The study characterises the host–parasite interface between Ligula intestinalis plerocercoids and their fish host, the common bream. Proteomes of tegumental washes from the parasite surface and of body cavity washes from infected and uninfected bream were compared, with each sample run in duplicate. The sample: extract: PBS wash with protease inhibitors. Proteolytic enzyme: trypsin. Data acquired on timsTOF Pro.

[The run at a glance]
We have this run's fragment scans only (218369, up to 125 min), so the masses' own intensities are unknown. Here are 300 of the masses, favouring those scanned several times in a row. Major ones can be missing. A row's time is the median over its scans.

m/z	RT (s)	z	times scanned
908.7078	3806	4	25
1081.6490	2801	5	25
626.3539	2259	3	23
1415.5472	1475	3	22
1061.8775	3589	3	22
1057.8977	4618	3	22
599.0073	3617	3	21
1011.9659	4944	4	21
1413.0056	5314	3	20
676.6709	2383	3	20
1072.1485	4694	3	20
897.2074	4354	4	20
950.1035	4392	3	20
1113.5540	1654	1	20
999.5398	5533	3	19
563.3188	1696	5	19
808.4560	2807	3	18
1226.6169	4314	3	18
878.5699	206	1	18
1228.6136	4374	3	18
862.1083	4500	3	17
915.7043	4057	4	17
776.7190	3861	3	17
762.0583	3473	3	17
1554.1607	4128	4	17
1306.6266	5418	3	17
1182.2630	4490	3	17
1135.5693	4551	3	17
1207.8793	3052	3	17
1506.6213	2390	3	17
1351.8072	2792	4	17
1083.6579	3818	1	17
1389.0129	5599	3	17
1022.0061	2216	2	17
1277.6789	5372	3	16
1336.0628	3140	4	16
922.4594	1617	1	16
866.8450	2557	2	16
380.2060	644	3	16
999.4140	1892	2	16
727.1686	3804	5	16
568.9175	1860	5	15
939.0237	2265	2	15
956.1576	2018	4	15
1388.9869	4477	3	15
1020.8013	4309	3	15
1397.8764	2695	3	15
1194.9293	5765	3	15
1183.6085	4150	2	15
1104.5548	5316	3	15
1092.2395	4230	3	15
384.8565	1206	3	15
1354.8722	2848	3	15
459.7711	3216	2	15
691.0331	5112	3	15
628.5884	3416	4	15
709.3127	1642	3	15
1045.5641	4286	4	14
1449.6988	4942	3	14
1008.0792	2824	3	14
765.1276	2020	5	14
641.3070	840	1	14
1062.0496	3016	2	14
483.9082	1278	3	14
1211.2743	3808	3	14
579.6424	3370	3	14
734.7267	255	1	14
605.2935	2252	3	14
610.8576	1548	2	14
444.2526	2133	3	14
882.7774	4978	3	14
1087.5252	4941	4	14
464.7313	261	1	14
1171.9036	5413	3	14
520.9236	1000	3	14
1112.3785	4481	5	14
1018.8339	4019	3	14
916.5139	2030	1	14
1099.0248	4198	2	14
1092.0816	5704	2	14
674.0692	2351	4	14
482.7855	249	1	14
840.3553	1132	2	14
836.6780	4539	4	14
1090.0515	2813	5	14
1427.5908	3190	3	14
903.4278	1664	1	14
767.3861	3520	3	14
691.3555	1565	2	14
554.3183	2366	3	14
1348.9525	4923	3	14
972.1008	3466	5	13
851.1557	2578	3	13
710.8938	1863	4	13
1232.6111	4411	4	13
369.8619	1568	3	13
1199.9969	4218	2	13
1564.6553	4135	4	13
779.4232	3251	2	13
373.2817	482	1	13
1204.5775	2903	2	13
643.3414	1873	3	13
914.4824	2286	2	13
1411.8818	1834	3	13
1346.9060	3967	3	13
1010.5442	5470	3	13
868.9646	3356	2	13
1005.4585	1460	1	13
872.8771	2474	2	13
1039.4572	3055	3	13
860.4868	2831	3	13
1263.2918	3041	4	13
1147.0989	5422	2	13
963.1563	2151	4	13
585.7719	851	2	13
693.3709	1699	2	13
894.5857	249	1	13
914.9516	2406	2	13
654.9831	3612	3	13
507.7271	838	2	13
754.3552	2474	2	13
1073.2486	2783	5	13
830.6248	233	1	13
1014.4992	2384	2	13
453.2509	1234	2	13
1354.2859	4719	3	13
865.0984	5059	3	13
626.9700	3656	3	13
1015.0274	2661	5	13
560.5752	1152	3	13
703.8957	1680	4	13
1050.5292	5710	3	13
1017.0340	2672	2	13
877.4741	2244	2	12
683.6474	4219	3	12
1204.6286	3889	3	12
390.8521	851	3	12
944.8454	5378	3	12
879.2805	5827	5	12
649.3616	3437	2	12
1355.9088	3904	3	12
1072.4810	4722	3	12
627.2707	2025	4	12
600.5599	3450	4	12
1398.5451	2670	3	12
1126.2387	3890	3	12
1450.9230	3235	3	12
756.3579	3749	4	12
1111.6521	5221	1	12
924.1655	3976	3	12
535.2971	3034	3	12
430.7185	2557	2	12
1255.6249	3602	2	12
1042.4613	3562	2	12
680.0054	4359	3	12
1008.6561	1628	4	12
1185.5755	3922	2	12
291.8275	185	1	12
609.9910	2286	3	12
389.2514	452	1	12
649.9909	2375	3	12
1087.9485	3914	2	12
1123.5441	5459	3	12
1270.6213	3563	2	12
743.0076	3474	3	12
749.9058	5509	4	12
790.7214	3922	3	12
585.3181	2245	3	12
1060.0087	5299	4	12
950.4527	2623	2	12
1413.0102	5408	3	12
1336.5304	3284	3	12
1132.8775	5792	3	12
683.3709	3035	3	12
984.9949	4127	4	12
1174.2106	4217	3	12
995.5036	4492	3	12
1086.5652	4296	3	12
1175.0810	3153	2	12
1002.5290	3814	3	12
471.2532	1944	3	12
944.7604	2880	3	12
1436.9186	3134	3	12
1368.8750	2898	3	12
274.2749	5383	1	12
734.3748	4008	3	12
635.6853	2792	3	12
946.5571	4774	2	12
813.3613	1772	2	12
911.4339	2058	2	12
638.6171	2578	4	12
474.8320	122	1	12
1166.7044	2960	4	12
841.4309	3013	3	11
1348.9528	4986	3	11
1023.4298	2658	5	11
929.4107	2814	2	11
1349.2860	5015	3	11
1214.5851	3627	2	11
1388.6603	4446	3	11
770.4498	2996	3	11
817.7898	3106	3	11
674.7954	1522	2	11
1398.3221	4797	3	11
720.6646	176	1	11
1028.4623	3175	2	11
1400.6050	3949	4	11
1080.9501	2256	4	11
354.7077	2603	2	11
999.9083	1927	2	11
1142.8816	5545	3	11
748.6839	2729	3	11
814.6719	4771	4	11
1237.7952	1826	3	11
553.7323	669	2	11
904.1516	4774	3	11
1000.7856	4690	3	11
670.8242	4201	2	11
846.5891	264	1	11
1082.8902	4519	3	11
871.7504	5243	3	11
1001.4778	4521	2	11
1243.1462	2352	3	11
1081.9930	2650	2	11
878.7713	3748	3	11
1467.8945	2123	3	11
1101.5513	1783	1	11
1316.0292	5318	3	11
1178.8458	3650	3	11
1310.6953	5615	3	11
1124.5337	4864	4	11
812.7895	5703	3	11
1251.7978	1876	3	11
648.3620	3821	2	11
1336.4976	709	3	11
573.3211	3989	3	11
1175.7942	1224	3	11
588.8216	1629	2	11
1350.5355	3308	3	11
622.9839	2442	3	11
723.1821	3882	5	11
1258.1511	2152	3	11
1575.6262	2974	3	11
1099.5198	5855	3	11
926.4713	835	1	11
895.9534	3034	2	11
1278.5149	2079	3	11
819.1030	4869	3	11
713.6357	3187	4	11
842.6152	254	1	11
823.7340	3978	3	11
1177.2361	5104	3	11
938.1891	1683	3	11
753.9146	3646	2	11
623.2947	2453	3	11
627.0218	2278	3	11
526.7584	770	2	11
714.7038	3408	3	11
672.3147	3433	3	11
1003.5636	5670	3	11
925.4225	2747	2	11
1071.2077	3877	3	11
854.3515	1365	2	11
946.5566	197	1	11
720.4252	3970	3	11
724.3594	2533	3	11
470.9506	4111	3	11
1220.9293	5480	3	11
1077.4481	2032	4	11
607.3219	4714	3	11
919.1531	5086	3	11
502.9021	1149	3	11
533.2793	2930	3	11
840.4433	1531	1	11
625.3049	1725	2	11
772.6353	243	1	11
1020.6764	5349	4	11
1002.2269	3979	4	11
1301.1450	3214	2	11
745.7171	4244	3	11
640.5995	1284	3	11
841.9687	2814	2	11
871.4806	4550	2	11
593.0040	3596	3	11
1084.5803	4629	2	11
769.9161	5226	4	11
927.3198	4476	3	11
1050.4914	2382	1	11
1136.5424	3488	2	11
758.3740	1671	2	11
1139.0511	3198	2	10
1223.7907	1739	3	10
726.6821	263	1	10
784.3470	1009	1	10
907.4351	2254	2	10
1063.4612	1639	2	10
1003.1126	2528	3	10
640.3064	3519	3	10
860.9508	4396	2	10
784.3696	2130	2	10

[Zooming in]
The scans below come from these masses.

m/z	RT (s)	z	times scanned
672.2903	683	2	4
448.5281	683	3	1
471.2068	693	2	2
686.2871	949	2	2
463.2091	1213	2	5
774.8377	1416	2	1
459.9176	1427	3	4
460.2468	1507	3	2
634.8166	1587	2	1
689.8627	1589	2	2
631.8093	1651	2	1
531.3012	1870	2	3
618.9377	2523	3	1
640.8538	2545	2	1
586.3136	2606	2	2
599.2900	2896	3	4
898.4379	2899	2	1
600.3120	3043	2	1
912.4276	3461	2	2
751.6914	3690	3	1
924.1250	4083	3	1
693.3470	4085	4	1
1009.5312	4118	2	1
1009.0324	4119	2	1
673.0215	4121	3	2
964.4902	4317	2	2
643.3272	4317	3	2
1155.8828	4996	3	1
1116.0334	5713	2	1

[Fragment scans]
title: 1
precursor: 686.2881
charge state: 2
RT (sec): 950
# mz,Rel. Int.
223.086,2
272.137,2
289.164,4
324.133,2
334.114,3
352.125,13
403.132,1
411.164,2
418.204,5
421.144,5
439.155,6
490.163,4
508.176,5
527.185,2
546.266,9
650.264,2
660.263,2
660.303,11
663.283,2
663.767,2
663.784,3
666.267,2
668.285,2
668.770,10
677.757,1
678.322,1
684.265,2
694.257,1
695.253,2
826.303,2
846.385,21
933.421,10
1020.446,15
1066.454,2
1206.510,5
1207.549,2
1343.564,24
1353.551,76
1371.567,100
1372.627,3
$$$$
Peaks accounted for: 289.164 y2, 418.204 y3, 546.266 y4, 660.303 y5, 846.385 y6, 933.421 y7, 1020.446 y8, 1206.510 y10, 223.086 b2, 352.125 b3, 439.155 b4, 826.303 b7, 272.137 y2-NH3, 334.114 b3-H2O, 421.144 b4-H2O, 508.176 b5-H2O, 694.257 b6-H2O, 324.133 a3, 411.164 a4, 1371.567 parent
First choice: [Formyl]-HGESSWNQENR (90%)

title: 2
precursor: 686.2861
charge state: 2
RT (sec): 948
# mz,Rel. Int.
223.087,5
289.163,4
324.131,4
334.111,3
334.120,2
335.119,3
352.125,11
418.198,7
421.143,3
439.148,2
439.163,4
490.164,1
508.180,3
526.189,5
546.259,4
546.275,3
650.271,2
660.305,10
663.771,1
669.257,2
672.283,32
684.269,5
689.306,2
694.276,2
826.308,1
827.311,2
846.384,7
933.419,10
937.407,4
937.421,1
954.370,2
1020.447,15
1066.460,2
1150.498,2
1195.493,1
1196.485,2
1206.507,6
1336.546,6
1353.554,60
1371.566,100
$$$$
The same precursor as scan 1 and at about the same time. The peaks in common include that scan's y2, y3, y4, y5, y6, y7, y8 and y10.
Peaks accounted for: 289.163 y2, 418.198 y3, 546.259 y4, 660.305 y5, 846.384 y6, 933.419 y7, 1020.447 y8, 1206.507 y10, 352.125 b3, 439.163 b4, 526.189 b5, 826.308 b7, 954.370 b8, 334.111 b3-H2O, 421.143 b4-H2O, 508.180 b5-H2O, 324.131 a3, 1371.566 parent
First choice: [Formyl]-HGESSWNQENR (85%)

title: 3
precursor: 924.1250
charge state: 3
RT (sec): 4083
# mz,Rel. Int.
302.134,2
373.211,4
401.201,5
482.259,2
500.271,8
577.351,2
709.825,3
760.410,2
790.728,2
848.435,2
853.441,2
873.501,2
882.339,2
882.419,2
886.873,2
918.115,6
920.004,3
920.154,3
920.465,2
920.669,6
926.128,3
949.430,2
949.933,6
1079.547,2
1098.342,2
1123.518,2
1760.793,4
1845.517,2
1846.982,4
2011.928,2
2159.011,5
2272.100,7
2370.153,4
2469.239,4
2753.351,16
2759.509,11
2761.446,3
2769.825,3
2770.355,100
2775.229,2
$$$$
Peaks accounted for: 1123.518 y10, 709.825 y13(2+), 1760.793 y17, 949.430 y18(2+), 2370.153 y22, 2469.239 y23, 302.134 b3, 401.201 b4, 500.271 b5, 873.501 b8, 482.259 b5-H2O, 918.115 parent-H2O(3+), 2770.355 parent
First choice: ETAVVIFLHGLGDTGHGWADAM[Oxidation]TSIR (90%)

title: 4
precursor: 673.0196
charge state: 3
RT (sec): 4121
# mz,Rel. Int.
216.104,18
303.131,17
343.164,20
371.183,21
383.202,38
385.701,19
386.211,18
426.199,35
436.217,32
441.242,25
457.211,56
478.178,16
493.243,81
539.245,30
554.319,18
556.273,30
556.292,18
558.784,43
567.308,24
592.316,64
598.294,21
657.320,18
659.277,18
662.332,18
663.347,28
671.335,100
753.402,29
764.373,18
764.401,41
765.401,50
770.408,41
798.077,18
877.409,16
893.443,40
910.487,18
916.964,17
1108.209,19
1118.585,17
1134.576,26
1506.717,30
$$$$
Peaks accounted for: 436.217 y4, 493.243 y5, 592.316 y6, 663.347 y7, 764.401 y8, 893.443 y9, 1134.576 y11, 671.335 b7, 770.408 b8, 558.784 y11-H2O(2+), 426.199 b5-H2O
First choice: TLDGGLNVIQLETAVGAAM[Oxidation]K (90%)

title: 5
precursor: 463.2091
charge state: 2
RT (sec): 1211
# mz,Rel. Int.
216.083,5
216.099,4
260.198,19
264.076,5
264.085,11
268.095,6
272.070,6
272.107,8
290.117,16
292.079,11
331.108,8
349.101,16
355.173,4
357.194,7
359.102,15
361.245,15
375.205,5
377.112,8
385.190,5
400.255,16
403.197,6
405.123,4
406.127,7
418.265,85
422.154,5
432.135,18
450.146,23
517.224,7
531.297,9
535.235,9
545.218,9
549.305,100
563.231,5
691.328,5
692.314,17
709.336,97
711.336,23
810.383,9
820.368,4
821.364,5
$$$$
Peaks accounted for: 260.198 y2, 361.245 y3, 418.265 y4, 549.305 y5, 709.336 y6, 355.173 y6(2+), 810.383 y7, 377.112 b3, 400.255 y4-H2O, 531.297 y5-H2O, 691.328 y6-H2O, 692.314 y6-NH3, 359.102 b3-H2O, 264.085 internal C[Carbamidomethyl]M-CO, 272.107 internal MGT-H2O, 290.117 internal MGT, 292.079 internal C[Carbamidomethyl]M, 349.101 internal C[Carbamidomethyl]MG, 450.146 internal TC[Carbamidomethyl]MG
First choice: DTC[Carbamidomethyl]MGTLK (99%)

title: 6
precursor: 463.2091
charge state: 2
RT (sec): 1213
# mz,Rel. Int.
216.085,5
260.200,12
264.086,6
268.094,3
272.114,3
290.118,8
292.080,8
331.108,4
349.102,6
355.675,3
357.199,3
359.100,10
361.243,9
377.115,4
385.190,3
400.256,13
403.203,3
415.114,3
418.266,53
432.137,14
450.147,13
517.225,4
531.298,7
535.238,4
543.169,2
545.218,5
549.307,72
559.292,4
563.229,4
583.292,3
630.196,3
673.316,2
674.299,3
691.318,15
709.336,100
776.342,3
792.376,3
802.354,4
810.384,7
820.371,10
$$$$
The same precursor as scan 5 and at about the same time. Shared peaks include that scan's b3, y2, y3, y4, y5, y6 and y7.
Peaks accounted for: 260.200 y2, 361.243 y3, 418.266 y4, 549.307 y5, 709.336 y6, 810.384 y7, 377.115 b3, 400.256 y4-H2O, 531.298 y5-H2O, 691.318 y6-H2O, 792.376 y7-H2O, 359.100 b3-H2O, 264.086 internal C[Carbamidomethyl]M-CO, 290.118 internal MGT, 292.080 internal C[Carbamidomethyl]M, 349.102 internal C[Carbamidomethyl]MG, 403.203 internal MGTL, 450.147 internal TC[Carbamidomethyl]MG
First choice: DTC[Carbamidomethyl]MGTLK (99%)

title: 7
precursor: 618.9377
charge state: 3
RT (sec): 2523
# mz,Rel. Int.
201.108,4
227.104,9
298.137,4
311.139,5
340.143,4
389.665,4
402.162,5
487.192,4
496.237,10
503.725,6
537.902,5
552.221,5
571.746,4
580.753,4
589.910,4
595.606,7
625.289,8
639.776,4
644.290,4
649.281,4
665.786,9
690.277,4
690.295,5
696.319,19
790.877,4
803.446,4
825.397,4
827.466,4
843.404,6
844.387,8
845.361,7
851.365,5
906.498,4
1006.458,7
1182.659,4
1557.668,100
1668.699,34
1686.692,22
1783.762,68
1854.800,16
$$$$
Peaks accounted for: no ion series assigned
First choice: no reliable match

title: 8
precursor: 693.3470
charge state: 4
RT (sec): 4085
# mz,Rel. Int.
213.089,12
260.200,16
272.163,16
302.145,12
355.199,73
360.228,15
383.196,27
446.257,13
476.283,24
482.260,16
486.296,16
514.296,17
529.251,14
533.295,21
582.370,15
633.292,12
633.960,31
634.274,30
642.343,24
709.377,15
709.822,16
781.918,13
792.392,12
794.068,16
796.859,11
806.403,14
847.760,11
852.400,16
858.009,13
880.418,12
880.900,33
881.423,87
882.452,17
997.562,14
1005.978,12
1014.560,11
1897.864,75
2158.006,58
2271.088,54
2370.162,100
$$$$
Peaks accounted for: 476.283 y4, 880.418 y8, 709.822 y13(2+), 852.400 y16(2+), 880.900 y17(2+), 1897.864 y18, 633.292 y18(3+), 1005.978 y19(2+), 2158.006 y20, 2271.088 y21, 2370.162 y22, 213.089 b2-H2O, 383.196 b4-H2O, 482.260 b5-H2O, 272.163 internal TAV, 360.228 internal VIF
First choice: ETAVVIFLHGLGDTGHGWADAM[Oxidation]TSIR (90%)

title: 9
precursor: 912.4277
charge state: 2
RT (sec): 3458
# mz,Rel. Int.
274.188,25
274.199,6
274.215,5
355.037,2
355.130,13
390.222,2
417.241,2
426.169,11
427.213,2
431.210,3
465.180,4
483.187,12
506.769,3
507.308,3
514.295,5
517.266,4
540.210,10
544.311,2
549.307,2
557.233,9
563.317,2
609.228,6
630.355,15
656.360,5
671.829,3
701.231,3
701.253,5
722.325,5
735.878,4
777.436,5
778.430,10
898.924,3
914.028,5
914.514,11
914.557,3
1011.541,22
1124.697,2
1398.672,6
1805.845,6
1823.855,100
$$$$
Peaks accounted for: 274.188 y2, 517.266 y4, 630.355 y5, 777.436 y6, 1011.541 y8, 1398.672 y12, 355.130 b2, 426.169 b3, 483.187 b4, 540.210 b5, 465.180 b4-H2O, 1823.855 parent
First choice: [Formyl]-YYAGGC[Carbamidomethyl]LPHFIQDVR (90%)

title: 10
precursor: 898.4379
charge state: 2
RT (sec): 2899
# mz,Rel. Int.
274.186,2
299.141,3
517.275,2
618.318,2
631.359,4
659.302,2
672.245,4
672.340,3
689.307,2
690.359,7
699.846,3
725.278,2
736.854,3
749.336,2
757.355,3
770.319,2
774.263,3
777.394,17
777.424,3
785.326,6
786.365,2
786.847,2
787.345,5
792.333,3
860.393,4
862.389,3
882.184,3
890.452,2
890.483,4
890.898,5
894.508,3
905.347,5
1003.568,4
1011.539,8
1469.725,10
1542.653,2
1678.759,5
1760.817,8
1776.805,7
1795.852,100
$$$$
Relative to scan 9, the neutral mass is about 27.98 Da lighter. The peaks in common include that scan's y2, y4, y6 and y8.
Peaks accounted for: 274.186 y2, 517.275 y4, 777.424 y6, 1011.539 y8, 699.846 y12(2+), 1469.725 y13, 672.245 b6, 785.326 b7, 299.141 a2, 1795.852 parent
First choice: YYAGGC[Carbamidomethyl]LPHFIQDVR (99%)

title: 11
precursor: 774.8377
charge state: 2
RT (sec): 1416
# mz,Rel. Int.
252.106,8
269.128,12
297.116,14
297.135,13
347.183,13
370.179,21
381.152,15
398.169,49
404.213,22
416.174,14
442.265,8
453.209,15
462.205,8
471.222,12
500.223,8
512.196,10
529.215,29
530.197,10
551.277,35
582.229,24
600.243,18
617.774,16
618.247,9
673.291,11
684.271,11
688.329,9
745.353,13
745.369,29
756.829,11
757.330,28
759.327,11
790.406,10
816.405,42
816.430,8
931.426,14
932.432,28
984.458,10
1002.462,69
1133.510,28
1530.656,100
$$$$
Peaks accounted for: 404.213 y4, 551.277 y5, 688.329 y6, 745.369 y7, 816.405 y8, 931.426 y9, 1002.462 y10, 618.247 b6, 984.458 y10-H2O, 529.215 b5-H2O, 530.197 b5-NH3, 600.243 b6-H2O, 381.152 internal DAGH
First choice: E[Methyl]GQAM[Oxidation]ADAGHFGEAK (50%)

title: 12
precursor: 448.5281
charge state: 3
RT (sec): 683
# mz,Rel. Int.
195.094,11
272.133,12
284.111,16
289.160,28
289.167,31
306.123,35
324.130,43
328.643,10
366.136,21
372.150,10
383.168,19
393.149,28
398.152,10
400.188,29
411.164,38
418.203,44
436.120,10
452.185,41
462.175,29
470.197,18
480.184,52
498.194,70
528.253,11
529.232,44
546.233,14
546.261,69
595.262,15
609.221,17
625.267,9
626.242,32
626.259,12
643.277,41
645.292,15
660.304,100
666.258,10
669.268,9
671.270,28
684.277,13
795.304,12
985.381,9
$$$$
Relative to scan 2, the neutral mass is about 28.00 Da lighter. Shared peaks include scan 2's y2, y3, y4 and y5. Shifted by that mass: that scan's b3 to 324.130, b4 to 411.164, b5 to 498.194.
Peaks accounted for: 289.160 y2, 418.203 y3, 546.261 y4, 660.304 y5, 324.130 b3, 411.164 b4, 498.194 b5, 684.277 b6, 272.133 y2-NH3, 400.188 y3-H2O, 528.253 y4-H2O, 529.232 y4-NH3, 643.277 y5-NH3, 306.123 b3-H2O, 393.149 b4-H2O, 480.184 b5-H2O, 666.258 b6-H2O, 383.168 a4, 470.197 a5, 372.150 internal NQE
First choice: HGESSWNQENR (99%)

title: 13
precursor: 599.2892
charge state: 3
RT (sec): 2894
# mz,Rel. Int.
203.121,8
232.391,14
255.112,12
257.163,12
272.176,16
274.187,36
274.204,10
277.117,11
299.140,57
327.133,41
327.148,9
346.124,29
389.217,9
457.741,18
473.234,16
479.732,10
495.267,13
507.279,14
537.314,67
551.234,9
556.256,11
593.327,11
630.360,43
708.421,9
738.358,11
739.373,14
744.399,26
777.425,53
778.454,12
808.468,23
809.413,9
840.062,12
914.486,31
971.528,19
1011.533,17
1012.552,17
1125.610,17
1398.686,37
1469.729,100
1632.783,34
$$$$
The same neutral mass as scan 10, at another charge and at about the same time. Recurring here: scan 10's y2, y6, y8 and y13.
Peaks accounted for: 274.187 y2, 389.217 y3, 630.360 y5, 777.425 y6, 914.486 y7, 457.741 y7(2+), 1011.533 y8, 1398.686 y12, 1469.729 y13, 1632.783 y14, 327.133 b2, 257.163 y2-NH3, 299.140 a2, 495.267 internal LPHF, 738.358 internal PHFIQD
First choice: YYAGGC[Carbamidomethyl]LPHFIQDVR (99%)

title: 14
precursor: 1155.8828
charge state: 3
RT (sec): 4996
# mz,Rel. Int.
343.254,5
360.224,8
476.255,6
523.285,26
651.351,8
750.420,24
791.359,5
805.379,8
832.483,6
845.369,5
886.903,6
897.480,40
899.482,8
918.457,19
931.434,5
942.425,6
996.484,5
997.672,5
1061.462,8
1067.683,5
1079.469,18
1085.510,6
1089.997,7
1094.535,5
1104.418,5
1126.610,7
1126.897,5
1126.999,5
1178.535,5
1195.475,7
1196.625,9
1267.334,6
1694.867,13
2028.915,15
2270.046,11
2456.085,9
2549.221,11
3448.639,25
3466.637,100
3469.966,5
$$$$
Peaks accounted for: 360.224 y3, 523.285 y4, 651.351 y5, 750.420 y6, 897.480 y7, 1196.625 y10, 1694.867 y14, 1094.535 y18(2+), 1085.510 y18-H2O(2+)
First choice: KAEM[Oxidation]DNVITQMDNYTQQELADLFVQYNVK picked at isotope +1 (70%); or KAEM[Oxidation]DN[Deamidated]VITQMDNYTQQELADLFVQYNVK (5%); or KAEM[Oxidation]DNVITQ[Deamidated]MDNYTQQELADLFVQYNVK (5%)

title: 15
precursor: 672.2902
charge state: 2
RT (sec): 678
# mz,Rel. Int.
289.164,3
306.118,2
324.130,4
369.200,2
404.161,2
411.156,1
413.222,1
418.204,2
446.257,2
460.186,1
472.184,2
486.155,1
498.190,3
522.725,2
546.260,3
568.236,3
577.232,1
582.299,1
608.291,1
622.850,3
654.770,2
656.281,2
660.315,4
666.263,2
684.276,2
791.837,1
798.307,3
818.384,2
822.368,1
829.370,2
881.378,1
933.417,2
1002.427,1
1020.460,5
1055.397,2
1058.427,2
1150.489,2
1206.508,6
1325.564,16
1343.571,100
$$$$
The same neutral mass as scan 12, in a different charge state and at about the same time. Recurring here: scan 12's b3, b4, b5, b6, y2, y3, y4 and y5.
Peaks accounted for: 289.164 y2, 418.204 y3, 546.260 y4, 660.315 y5, 933.417 y7, 1020.460 y8, 1206.508 y10, 324.130 b3, 411.156 b4, 498.190 b5, 684.276 b6, 798.307 b7, 1055.397 b9, 829.370 y6-NH3, 1002.427 y8-H2O, 306.118 b3-H2O, 666.263 b6-H2O, 656.281 a6, 1343.571 parent
First choice: HGESSWNQENR (99%)

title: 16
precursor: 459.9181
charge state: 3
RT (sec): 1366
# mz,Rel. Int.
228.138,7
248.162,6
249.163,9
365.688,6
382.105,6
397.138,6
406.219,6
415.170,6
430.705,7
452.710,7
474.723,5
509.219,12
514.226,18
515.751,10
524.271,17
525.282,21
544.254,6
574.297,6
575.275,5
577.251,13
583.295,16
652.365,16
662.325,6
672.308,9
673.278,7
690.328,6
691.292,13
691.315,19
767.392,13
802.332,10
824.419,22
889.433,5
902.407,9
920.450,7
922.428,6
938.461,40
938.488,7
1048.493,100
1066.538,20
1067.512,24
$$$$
Peaks accounted for: 248.162 y2, 524.271 y4, 652.365 y5, 767.392 y6, 824.419 y7, 938.461 y8, 583.295 y10(2+), 920.450 y8-H2O, 1048.493 y9-H2O, 574.297 y10-H2O(2+)
First choice: VIVQNGDKFETK (99%)

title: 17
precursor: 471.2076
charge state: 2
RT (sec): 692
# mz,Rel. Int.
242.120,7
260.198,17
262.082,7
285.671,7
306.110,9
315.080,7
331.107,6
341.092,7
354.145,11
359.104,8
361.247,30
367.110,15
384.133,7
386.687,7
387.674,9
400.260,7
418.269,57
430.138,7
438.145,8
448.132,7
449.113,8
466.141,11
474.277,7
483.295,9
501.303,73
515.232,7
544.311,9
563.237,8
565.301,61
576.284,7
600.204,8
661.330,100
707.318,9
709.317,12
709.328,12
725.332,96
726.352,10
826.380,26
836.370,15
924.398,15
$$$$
Compared with scan 5, this peptide measures about 16.00 Da heavier. Recurring here: scan 5's y2, y3 and y4. Moved by the same mass: that scan's y5 to 565.301, y6 to 725.332, y7 to 826.380.
Peaks accounted for: 260.198 y2, 361.247 y3, 418.269 y4, 565.301 y5, 725.332 y6, 826.380 y7, 400.260 y4-H2O, 501.303 y5-CH4SO, 707.318 y6-H2O, 359.104 b3-H2O, 306.110 internal M[Oxidation]GT, 466.141 internal TC[Carbamidomethyl]M[Oxidation]G
First choice: DTC[Carbamidomethyl]M[Oxidation]GTLK (99%)

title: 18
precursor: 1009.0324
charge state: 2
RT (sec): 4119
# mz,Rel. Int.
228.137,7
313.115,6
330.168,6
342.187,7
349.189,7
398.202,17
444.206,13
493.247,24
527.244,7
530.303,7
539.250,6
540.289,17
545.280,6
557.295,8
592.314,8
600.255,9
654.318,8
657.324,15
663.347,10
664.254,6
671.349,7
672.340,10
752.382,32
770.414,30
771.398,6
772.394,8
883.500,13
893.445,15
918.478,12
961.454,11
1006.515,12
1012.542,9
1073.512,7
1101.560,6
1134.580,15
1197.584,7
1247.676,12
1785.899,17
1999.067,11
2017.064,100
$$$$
Same neutral mass as scan 4, in a different charge state and at about the same time. The peaks in common include scan 4's b7, b8, y5, y6, y7, y9 and y11.
Peaks accounted for: 493.247 y5, 592.314 y6, 663.347 y7, 893.445 y9, 1006.515 y10, 1134.580 y11, 1247.676 y12, 330.168 b3, 444.206 b5, 557.295 b6, 671.349 b7, 770.414 b8, 883.500 b9, 1785.899 y18-NH3, 654.318 b7-NH3, 752.382 b8-H2O, 2017.064 parent, 228.137 internal LN
First choice: TLDGGLNVIQLETAVGAAM[Oxidation]K (99%)

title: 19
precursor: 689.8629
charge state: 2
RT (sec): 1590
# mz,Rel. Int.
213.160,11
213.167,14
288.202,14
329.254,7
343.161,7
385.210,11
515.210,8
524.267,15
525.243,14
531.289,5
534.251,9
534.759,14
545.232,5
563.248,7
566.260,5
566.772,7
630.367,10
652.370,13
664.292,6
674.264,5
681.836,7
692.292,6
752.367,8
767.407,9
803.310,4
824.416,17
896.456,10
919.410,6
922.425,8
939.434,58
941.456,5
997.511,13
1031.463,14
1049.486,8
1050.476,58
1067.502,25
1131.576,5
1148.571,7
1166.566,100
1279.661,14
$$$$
Compared with scan 16, this peptide measures about 0.98 Da heavier. The peaks in common include that scan's y4, y5, y6 and y7. Moved by the same mass: scan 16's y8 to 939.434.
Peaks accounted for: 524.267 y4, 652.370 y5, 767.407 y6, 824.416 y7, 939.434 y8, 1067.502 y9, 534.251 y9(2+), 1166.566 y10, 1279.661 y11, 213.160 b2, 1131.576 b10, 922.425 y8-NH3, 1049.486 y9-H2O, 1050.476 y9-NH3, 525.243 y9-H2O(2+), 1148.571 y10-H2O, 343.161 internal VQN[Deamidated]
First choice: VIVQN[Deamidated]GDKFETK (99%)

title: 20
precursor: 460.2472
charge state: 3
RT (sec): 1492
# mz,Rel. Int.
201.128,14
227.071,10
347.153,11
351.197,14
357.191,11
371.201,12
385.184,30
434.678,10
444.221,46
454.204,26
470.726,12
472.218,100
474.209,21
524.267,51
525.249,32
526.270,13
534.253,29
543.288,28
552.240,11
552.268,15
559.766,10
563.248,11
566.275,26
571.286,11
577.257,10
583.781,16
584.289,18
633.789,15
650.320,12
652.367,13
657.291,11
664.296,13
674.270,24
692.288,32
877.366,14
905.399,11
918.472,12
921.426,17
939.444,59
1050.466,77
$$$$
Same neutral mass as scan 19, in a different charge state, but 2 min earlier. Recurring here: that scan's y4, y5, y8 and y9(2+).
Peaks accounted for: 524.267 y4, 652.367 y5, 939.444 y8, 534.253 y9(2+), 583.781 y10(2+), 921.426 y8-H2O, 1050.466 y9-NH3, 525.249 y9-H2O(2+)
First choice: VIVQN[Deamidated]GDKFETK (80%)

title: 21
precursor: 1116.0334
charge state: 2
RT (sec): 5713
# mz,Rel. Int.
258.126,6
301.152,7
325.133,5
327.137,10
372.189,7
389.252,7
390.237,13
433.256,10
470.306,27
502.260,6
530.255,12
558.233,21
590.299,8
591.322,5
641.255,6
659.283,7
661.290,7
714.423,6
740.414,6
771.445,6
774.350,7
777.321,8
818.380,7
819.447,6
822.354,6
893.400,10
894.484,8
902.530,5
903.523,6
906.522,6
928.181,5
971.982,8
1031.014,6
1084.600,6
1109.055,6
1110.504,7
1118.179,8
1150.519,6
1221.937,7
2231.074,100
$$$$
Peaks accounted for: 894.484 y8, 558.233 b6, 659.283 b7, 822.354 b8, 819.447 y7-H2O, 2231.074 parent
First choice: WGDAGATYVVESTGVFTTIEK (60%)

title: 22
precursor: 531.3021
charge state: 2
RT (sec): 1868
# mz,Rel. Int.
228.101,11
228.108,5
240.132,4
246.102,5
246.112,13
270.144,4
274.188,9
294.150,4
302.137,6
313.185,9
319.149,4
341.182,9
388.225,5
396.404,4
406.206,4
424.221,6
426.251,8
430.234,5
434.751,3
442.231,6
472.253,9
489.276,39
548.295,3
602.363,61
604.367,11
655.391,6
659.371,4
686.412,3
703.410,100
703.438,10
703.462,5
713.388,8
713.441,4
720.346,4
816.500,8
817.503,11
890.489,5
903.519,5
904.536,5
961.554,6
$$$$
Peaks accounted for: 489.276 y4, 602.363 y5, 703.410 y6, 816.500 y7, 903.519 y8, 246.112 b3, 472.253 y4-NH3, 228.101 b3-H2O, 341.182 b4-H2O, 442.231 b5-H2O
First choice: TGSLTISNLR (45%); or TGSLTISNIR (45%)
The I/L forms fit the peaks equally well.

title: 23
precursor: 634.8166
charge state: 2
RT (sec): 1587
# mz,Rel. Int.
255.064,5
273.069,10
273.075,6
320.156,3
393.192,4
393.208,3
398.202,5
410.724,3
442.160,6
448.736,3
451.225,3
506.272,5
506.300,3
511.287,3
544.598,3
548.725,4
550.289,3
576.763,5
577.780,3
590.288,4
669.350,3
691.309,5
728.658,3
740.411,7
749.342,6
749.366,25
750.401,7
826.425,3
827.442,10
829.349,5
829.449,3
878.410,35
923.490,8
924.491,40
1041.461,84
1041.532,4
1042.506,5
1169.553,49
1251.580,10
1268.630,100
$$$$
Peaks accounted for: 393.192 y3, 506.272 y4, 749.366 y6, 878.410 y7, 1041.461 y8, 1169.553 y9, 576.763 y9-NH3(2+), 1268.630 parent
First choice: VKYENELSMR (99%)

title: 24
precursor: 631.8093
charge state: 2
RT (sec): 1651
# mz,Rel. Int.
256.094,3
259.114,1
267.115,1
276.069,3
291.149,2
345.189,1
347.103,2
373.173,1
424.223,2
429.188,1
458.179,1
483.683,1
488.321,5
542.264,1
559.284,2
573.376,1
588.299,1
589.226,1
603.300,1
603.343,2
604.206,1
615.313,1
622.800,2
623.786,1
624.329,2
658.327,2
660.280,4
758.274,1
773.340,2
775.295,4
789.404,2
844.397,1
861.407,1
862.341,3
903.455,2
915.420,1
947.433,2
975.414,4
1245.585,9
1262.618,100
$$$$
Peaks accounted for: 488.321 y4, 603.343 y5, 789.404 y7, 660.280 b6, 775.295 b7, 862.341 b8, 975.414 b9, 758.274 b7-NH3, 622.800 parent-H2O(2+), 1262.618 parent
First choice: RMGEADDSLLR (99%)

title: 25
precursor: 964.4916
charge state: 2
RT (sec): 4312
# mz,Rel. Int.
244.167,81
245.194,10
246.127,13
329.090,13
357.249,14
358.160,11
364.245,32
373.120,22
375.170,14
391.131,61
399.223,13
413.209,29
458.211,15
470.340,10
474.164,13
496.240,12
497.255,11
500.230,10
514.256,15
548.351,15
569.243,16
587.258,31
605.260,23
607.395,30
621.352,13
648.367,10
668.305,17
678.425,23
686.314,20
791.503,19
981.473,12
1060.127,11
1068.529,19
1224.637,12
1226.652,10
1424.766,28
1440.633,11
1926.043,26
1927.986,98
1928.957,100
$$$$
Peaks accounted for: 244.167 y2, 357.249 y3, 470.340 y4, 607.395 y5, 678.425 y6, 791.503 y7, 1224.637 y10, 1424.766 y12, 391.131 b3, 605.260 b5, 373.120 b3-H2O, 587.258 b5-H2O, 686.314 b6-H2O, 1440.633 b12-H2O, 1927.986 parent, 375.170 internal TC[Carbamidomethyl]I
First choice: ETC[Carbamidomethyl]ITVSC[Carbamidomethyl]WIAHLIPK (99%)

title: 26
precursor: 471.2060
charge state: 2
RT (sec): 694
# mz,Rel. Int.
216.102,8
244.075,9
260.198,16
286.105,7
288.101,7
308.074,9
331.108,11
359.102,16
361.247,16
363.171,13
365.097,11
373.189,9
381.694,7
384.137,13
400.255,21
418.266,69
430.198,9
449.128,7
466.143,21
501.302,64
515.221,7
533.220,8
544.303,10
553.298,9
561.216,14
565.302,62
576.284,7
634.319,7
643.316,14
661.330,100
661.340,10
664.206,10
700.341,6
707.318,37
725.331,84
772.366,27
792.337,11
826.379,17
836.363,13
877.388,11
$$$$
Same precursor as scan 17 and at about the same time. Recurring here: that scan's y2, y3, y4, y5, y6 and y7.
Peaks accounted for: 260.198 y2, 361.247 y3, 418.266 y4, 565.302 y5, 725.331 y6, 363.171 y6(2+), 826.379 y7, 400.255 y4-H2O, 501.302 y5-CH4SO, 661.330 y6-CH4SO, 707.318 y6-H2O, 359.102 b3-H2O, 664.206 b6-H2O, 308.074 internal C[Carbamidomethyl]M[Oxidation], 365.097 internal C[Carbamidomethyl]M[Oxidation]G, 466.143 internal TC[Carbamidomethyl]M[Oxidation]G
First choice: DTC[Carbamidomethyl]M[Oxidation]GTLK (99%)

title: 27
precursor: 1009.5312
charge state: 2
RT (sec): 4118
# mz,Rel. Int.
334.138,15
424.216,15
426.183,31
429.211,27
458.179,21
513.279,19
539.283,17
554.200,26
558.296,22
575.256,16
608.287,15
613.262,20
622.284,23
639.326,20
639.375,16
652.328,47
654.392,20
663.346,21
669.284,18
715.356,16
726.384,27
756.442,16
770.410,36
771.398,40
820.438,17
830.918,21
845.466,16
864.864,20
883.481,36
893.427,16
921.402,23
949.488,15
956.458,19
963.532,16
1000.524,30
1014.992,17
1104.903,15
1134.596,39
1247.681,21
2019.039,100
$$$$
Peaks accounted for: 663.346 y7, 893.427 y9, 1134.596 y11, 1247.681 y12, 770.410 b8, 883.481 b9, 949.488 y19-H2O(2+), 539.283 b6-H2O, 1000.524 parent-NH3(2+)
First choice: TLDGGLNVIQLETAVGAAM[Oxidation]K picked at isotope +1 (60%)

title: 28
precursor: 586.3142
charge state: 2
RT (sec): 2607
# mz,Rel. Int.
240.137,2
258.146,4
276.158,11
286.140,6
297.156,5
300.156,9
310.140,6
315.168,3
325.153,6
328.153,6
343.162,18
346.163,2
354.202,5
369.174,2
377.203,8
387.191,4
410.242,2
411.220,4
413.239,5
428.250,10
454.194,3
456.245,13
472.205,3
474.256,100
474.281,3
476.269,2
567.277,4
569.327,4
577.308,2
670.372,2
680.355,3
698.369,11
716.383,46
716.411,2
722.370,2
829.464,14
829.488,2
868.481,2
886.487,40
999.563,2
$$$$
Peaks accounted for: 276.158 y2, 377.203 y3, 474.256 y4, 716.383 y6, 829.464 y7, 886.487 y8, 999.563 y9, 286.140 b3, 343.162 b4, 456.245 b5, 698.369 b7, 569.327 y5-H2O, 868.481 y8-H2O, 325.153 b4-H2O, 567.277 b6-H2O, 680.355 b7-H2O, 258.146 a3, 315.168 a4, 428.250 a5, 577.308 parent-H2O(2+), 300.156 internal GIE, 310.140 internal PTE-H2O, 328.153 internal PTE, 413.239 internal LGIE
First choice: GDLGIEIPTEK (99%)

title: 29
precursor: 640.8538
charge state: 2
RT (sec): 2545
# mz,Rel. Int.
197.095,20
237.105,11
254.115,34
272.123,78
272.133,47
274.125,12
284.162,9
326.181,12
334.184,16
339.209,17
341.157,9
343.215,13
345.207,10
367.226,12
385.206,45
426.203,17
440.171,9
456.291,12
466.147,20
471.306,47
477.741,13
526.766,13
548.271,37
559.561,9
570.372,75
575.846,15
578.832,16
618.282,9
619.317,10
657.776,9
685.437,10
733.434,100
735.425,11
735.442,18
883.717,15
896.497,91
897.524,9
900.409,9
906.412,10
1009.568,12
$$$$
Peaks accounted for: 343.215 y3, 471.306 y4, 570.372 y5, 733.434 y6, 367.226 y6(2+), 896.497 y7, 1009.568 y8, 272.123 b3, 385.206 b4, 548.271 b5, 326.181 y3-NH3, 197.095 b2-H2O, 254.115 b3-H2O, 426.203 internal YYV
First choice: [Formyl]-VSGLYYVKPAR (90%)

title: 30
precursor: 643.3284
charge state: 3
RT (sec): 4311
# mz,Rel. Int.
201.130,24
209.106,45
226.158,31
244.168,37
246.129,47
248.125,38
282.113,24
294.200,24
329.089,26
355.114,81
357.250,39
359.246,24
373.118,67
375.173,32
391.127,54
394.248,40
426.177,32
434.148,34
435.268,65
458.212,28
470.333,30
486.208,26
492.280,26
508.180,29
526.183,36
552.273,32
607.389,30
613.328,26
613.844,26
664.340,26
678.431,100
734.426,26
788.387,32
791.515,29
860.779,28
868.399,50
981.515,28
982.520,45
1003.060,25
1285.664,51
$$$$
Same neutral mass as scan 25, in a different charge state and at about the same time. Shared peaks include scan 25's b3, y2, y3, y4, y5, y6 and y7.
Peaks accounted for: 244.168 y2, 357.250 y3, 470.333 y4, 607.389 y5, 678.431 y6, 791.515 y7, 391.127 b3, 373.118 b3-H2O, 486.208 b4-H2O, 375.173 internal TC[Carbamidomethyl]I, 434.148 internal SC[Carbamidomethyl]W, 435.268 internal IAHL
First choice: ETC[Carbamidomethyl]ITVSC[Carbamidomethyl]WIAHLIPK (90%)

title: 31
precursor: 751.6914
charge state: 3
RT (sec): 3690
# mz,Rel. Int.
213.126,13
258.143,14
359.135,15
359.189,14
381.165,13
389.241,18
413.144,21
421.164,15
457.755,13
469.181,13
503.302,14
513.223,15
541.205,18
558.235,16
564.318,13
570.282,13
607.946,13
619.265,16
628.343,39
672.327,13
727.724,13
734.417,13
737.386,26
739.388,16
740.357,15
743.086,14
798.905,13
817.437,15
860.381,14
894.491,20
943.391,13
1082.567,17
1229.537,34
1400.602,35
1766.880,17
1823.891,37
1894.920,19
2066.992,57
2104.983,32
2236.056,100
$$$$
Peaks accounted for: 389.241 y3, 894.491 y8, 1082.567 y10, 1766.880 y16, 1823.891 y17, 1894.920 y18, 2066.992 y20, 359.135 b3, 558.235 b6, 258.143 y2-H2O, 469.181 b5-H2O
First choice: WGDAGATYVVESTGVFTTIEK + a sodium ion in place of a proton (+21.982 Da) (site open) (40%)

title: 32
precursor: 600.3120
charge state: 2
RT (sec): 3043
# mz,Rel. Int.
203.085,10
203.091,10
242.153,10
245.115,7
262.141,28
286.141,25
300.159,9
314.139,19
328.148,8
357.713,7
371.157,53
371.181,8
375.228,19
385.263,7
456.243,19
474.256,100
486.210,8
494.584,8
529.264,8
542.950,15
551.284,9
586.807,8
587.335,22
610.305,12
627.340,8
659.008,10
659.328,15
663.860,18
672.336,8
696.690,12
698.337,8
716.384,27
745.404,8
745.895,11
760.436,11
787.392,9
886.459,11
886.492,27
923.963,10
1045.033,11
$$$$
Compared with scan 28, this peptide measures about 28.00 Da heavier. Recurring here: that scan's y4, y6 and y8. Shifted by that mass: that scan's b3 to 314.139, b4 to 371.157.
Peaks accounted for: 474.256 y4, 587.335 y5, 716.384 y6, 886.492 y8, 314.139 b3, 371.157 b4, 456.243 y4-H2O, 286.141 a3, 328.148 internal PTE
First choice: [Formyl]-GDLGIEIPTEK (90%)

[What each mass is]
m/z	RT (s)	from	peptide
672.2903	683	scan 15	HGESSWNQENR
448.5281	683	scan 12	HGESSWNQENR
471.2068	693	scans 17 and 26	DTC[Carbamidomethyl]M[Oxidation]GTLK
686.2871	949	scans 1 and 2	[Formyl]-HGESSWNQENR
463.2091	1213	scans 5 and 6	DTC[Carbamidomethyl]MGTLK
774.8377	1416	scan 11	E[Methyl]GQAM[Oxidation]ADAGHFGEAK (uncertain)
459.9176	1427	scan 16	VIVQNGDKFETK
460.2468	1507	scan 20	VIVQN[Deamidated]GDKFETK (uncertain)
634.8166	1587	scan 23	VKYENELSMR
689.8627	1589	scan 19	VIVQN[Deamidated]GDKFETK
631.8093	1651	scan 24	RMGEADDSLLR
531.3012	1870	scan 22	TGSLTISNLR (I or L uncertain)
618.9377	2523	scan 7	unassigned
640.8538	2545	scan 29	[Formyl]-VSGLYYVKPAR
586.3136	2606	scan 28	GDLGIEIPTEK
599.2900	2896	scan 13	YYAGGC[Carbamidomethyl]LPHFIQDVR
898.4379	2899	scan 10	YYAGGC[Carbamidomethyl]LPHFIQDVR
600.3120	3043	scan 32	[Formyl]-GDLGIEIPTEK
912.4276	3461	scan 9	[Formyl]-YYAGGC[Carbamidomethyl]LPHFIQDVR
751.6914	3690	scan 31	WGDAGATYVVESTGVFTTIEK plus a sodium ion in place of a proton (+21.982 Da), site not determined (only a guess)
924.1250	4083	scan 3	ETAVVIFLHGLGDTGHGWADAM[Oxidation]TSIR
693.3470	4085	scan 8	ETAVVIFLHGLGDTGHGWADAM[Oxidation]TSIR
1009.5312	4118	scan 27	TLDGGLNVIQLETAVGAAM[Oxidation]K picked at isotope +1 (uncertain)
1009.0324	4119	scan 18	TLDGGLNVIQLETAVGAAM[Oxidation]K
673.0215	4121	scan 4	TLDGGLNVIQLETAVGAAM[Oxidation]K
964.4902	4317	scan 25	ETC[Carbamidomethyl]ITVSC[Carbamidomethyl]WIAHLIPK
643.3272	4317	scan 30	ETC[Carbamidomethyl]ITVSC[Carbamidomethyl]WIAHLIPK
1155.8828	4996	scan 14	KAEM[Oxidation]DNVITQMDNYTQQELADLFVQYNVK picked at isotope +1 (uncertain)
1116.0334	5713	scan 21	WGDAGATYVVESTGVFTTIEK (uncertain)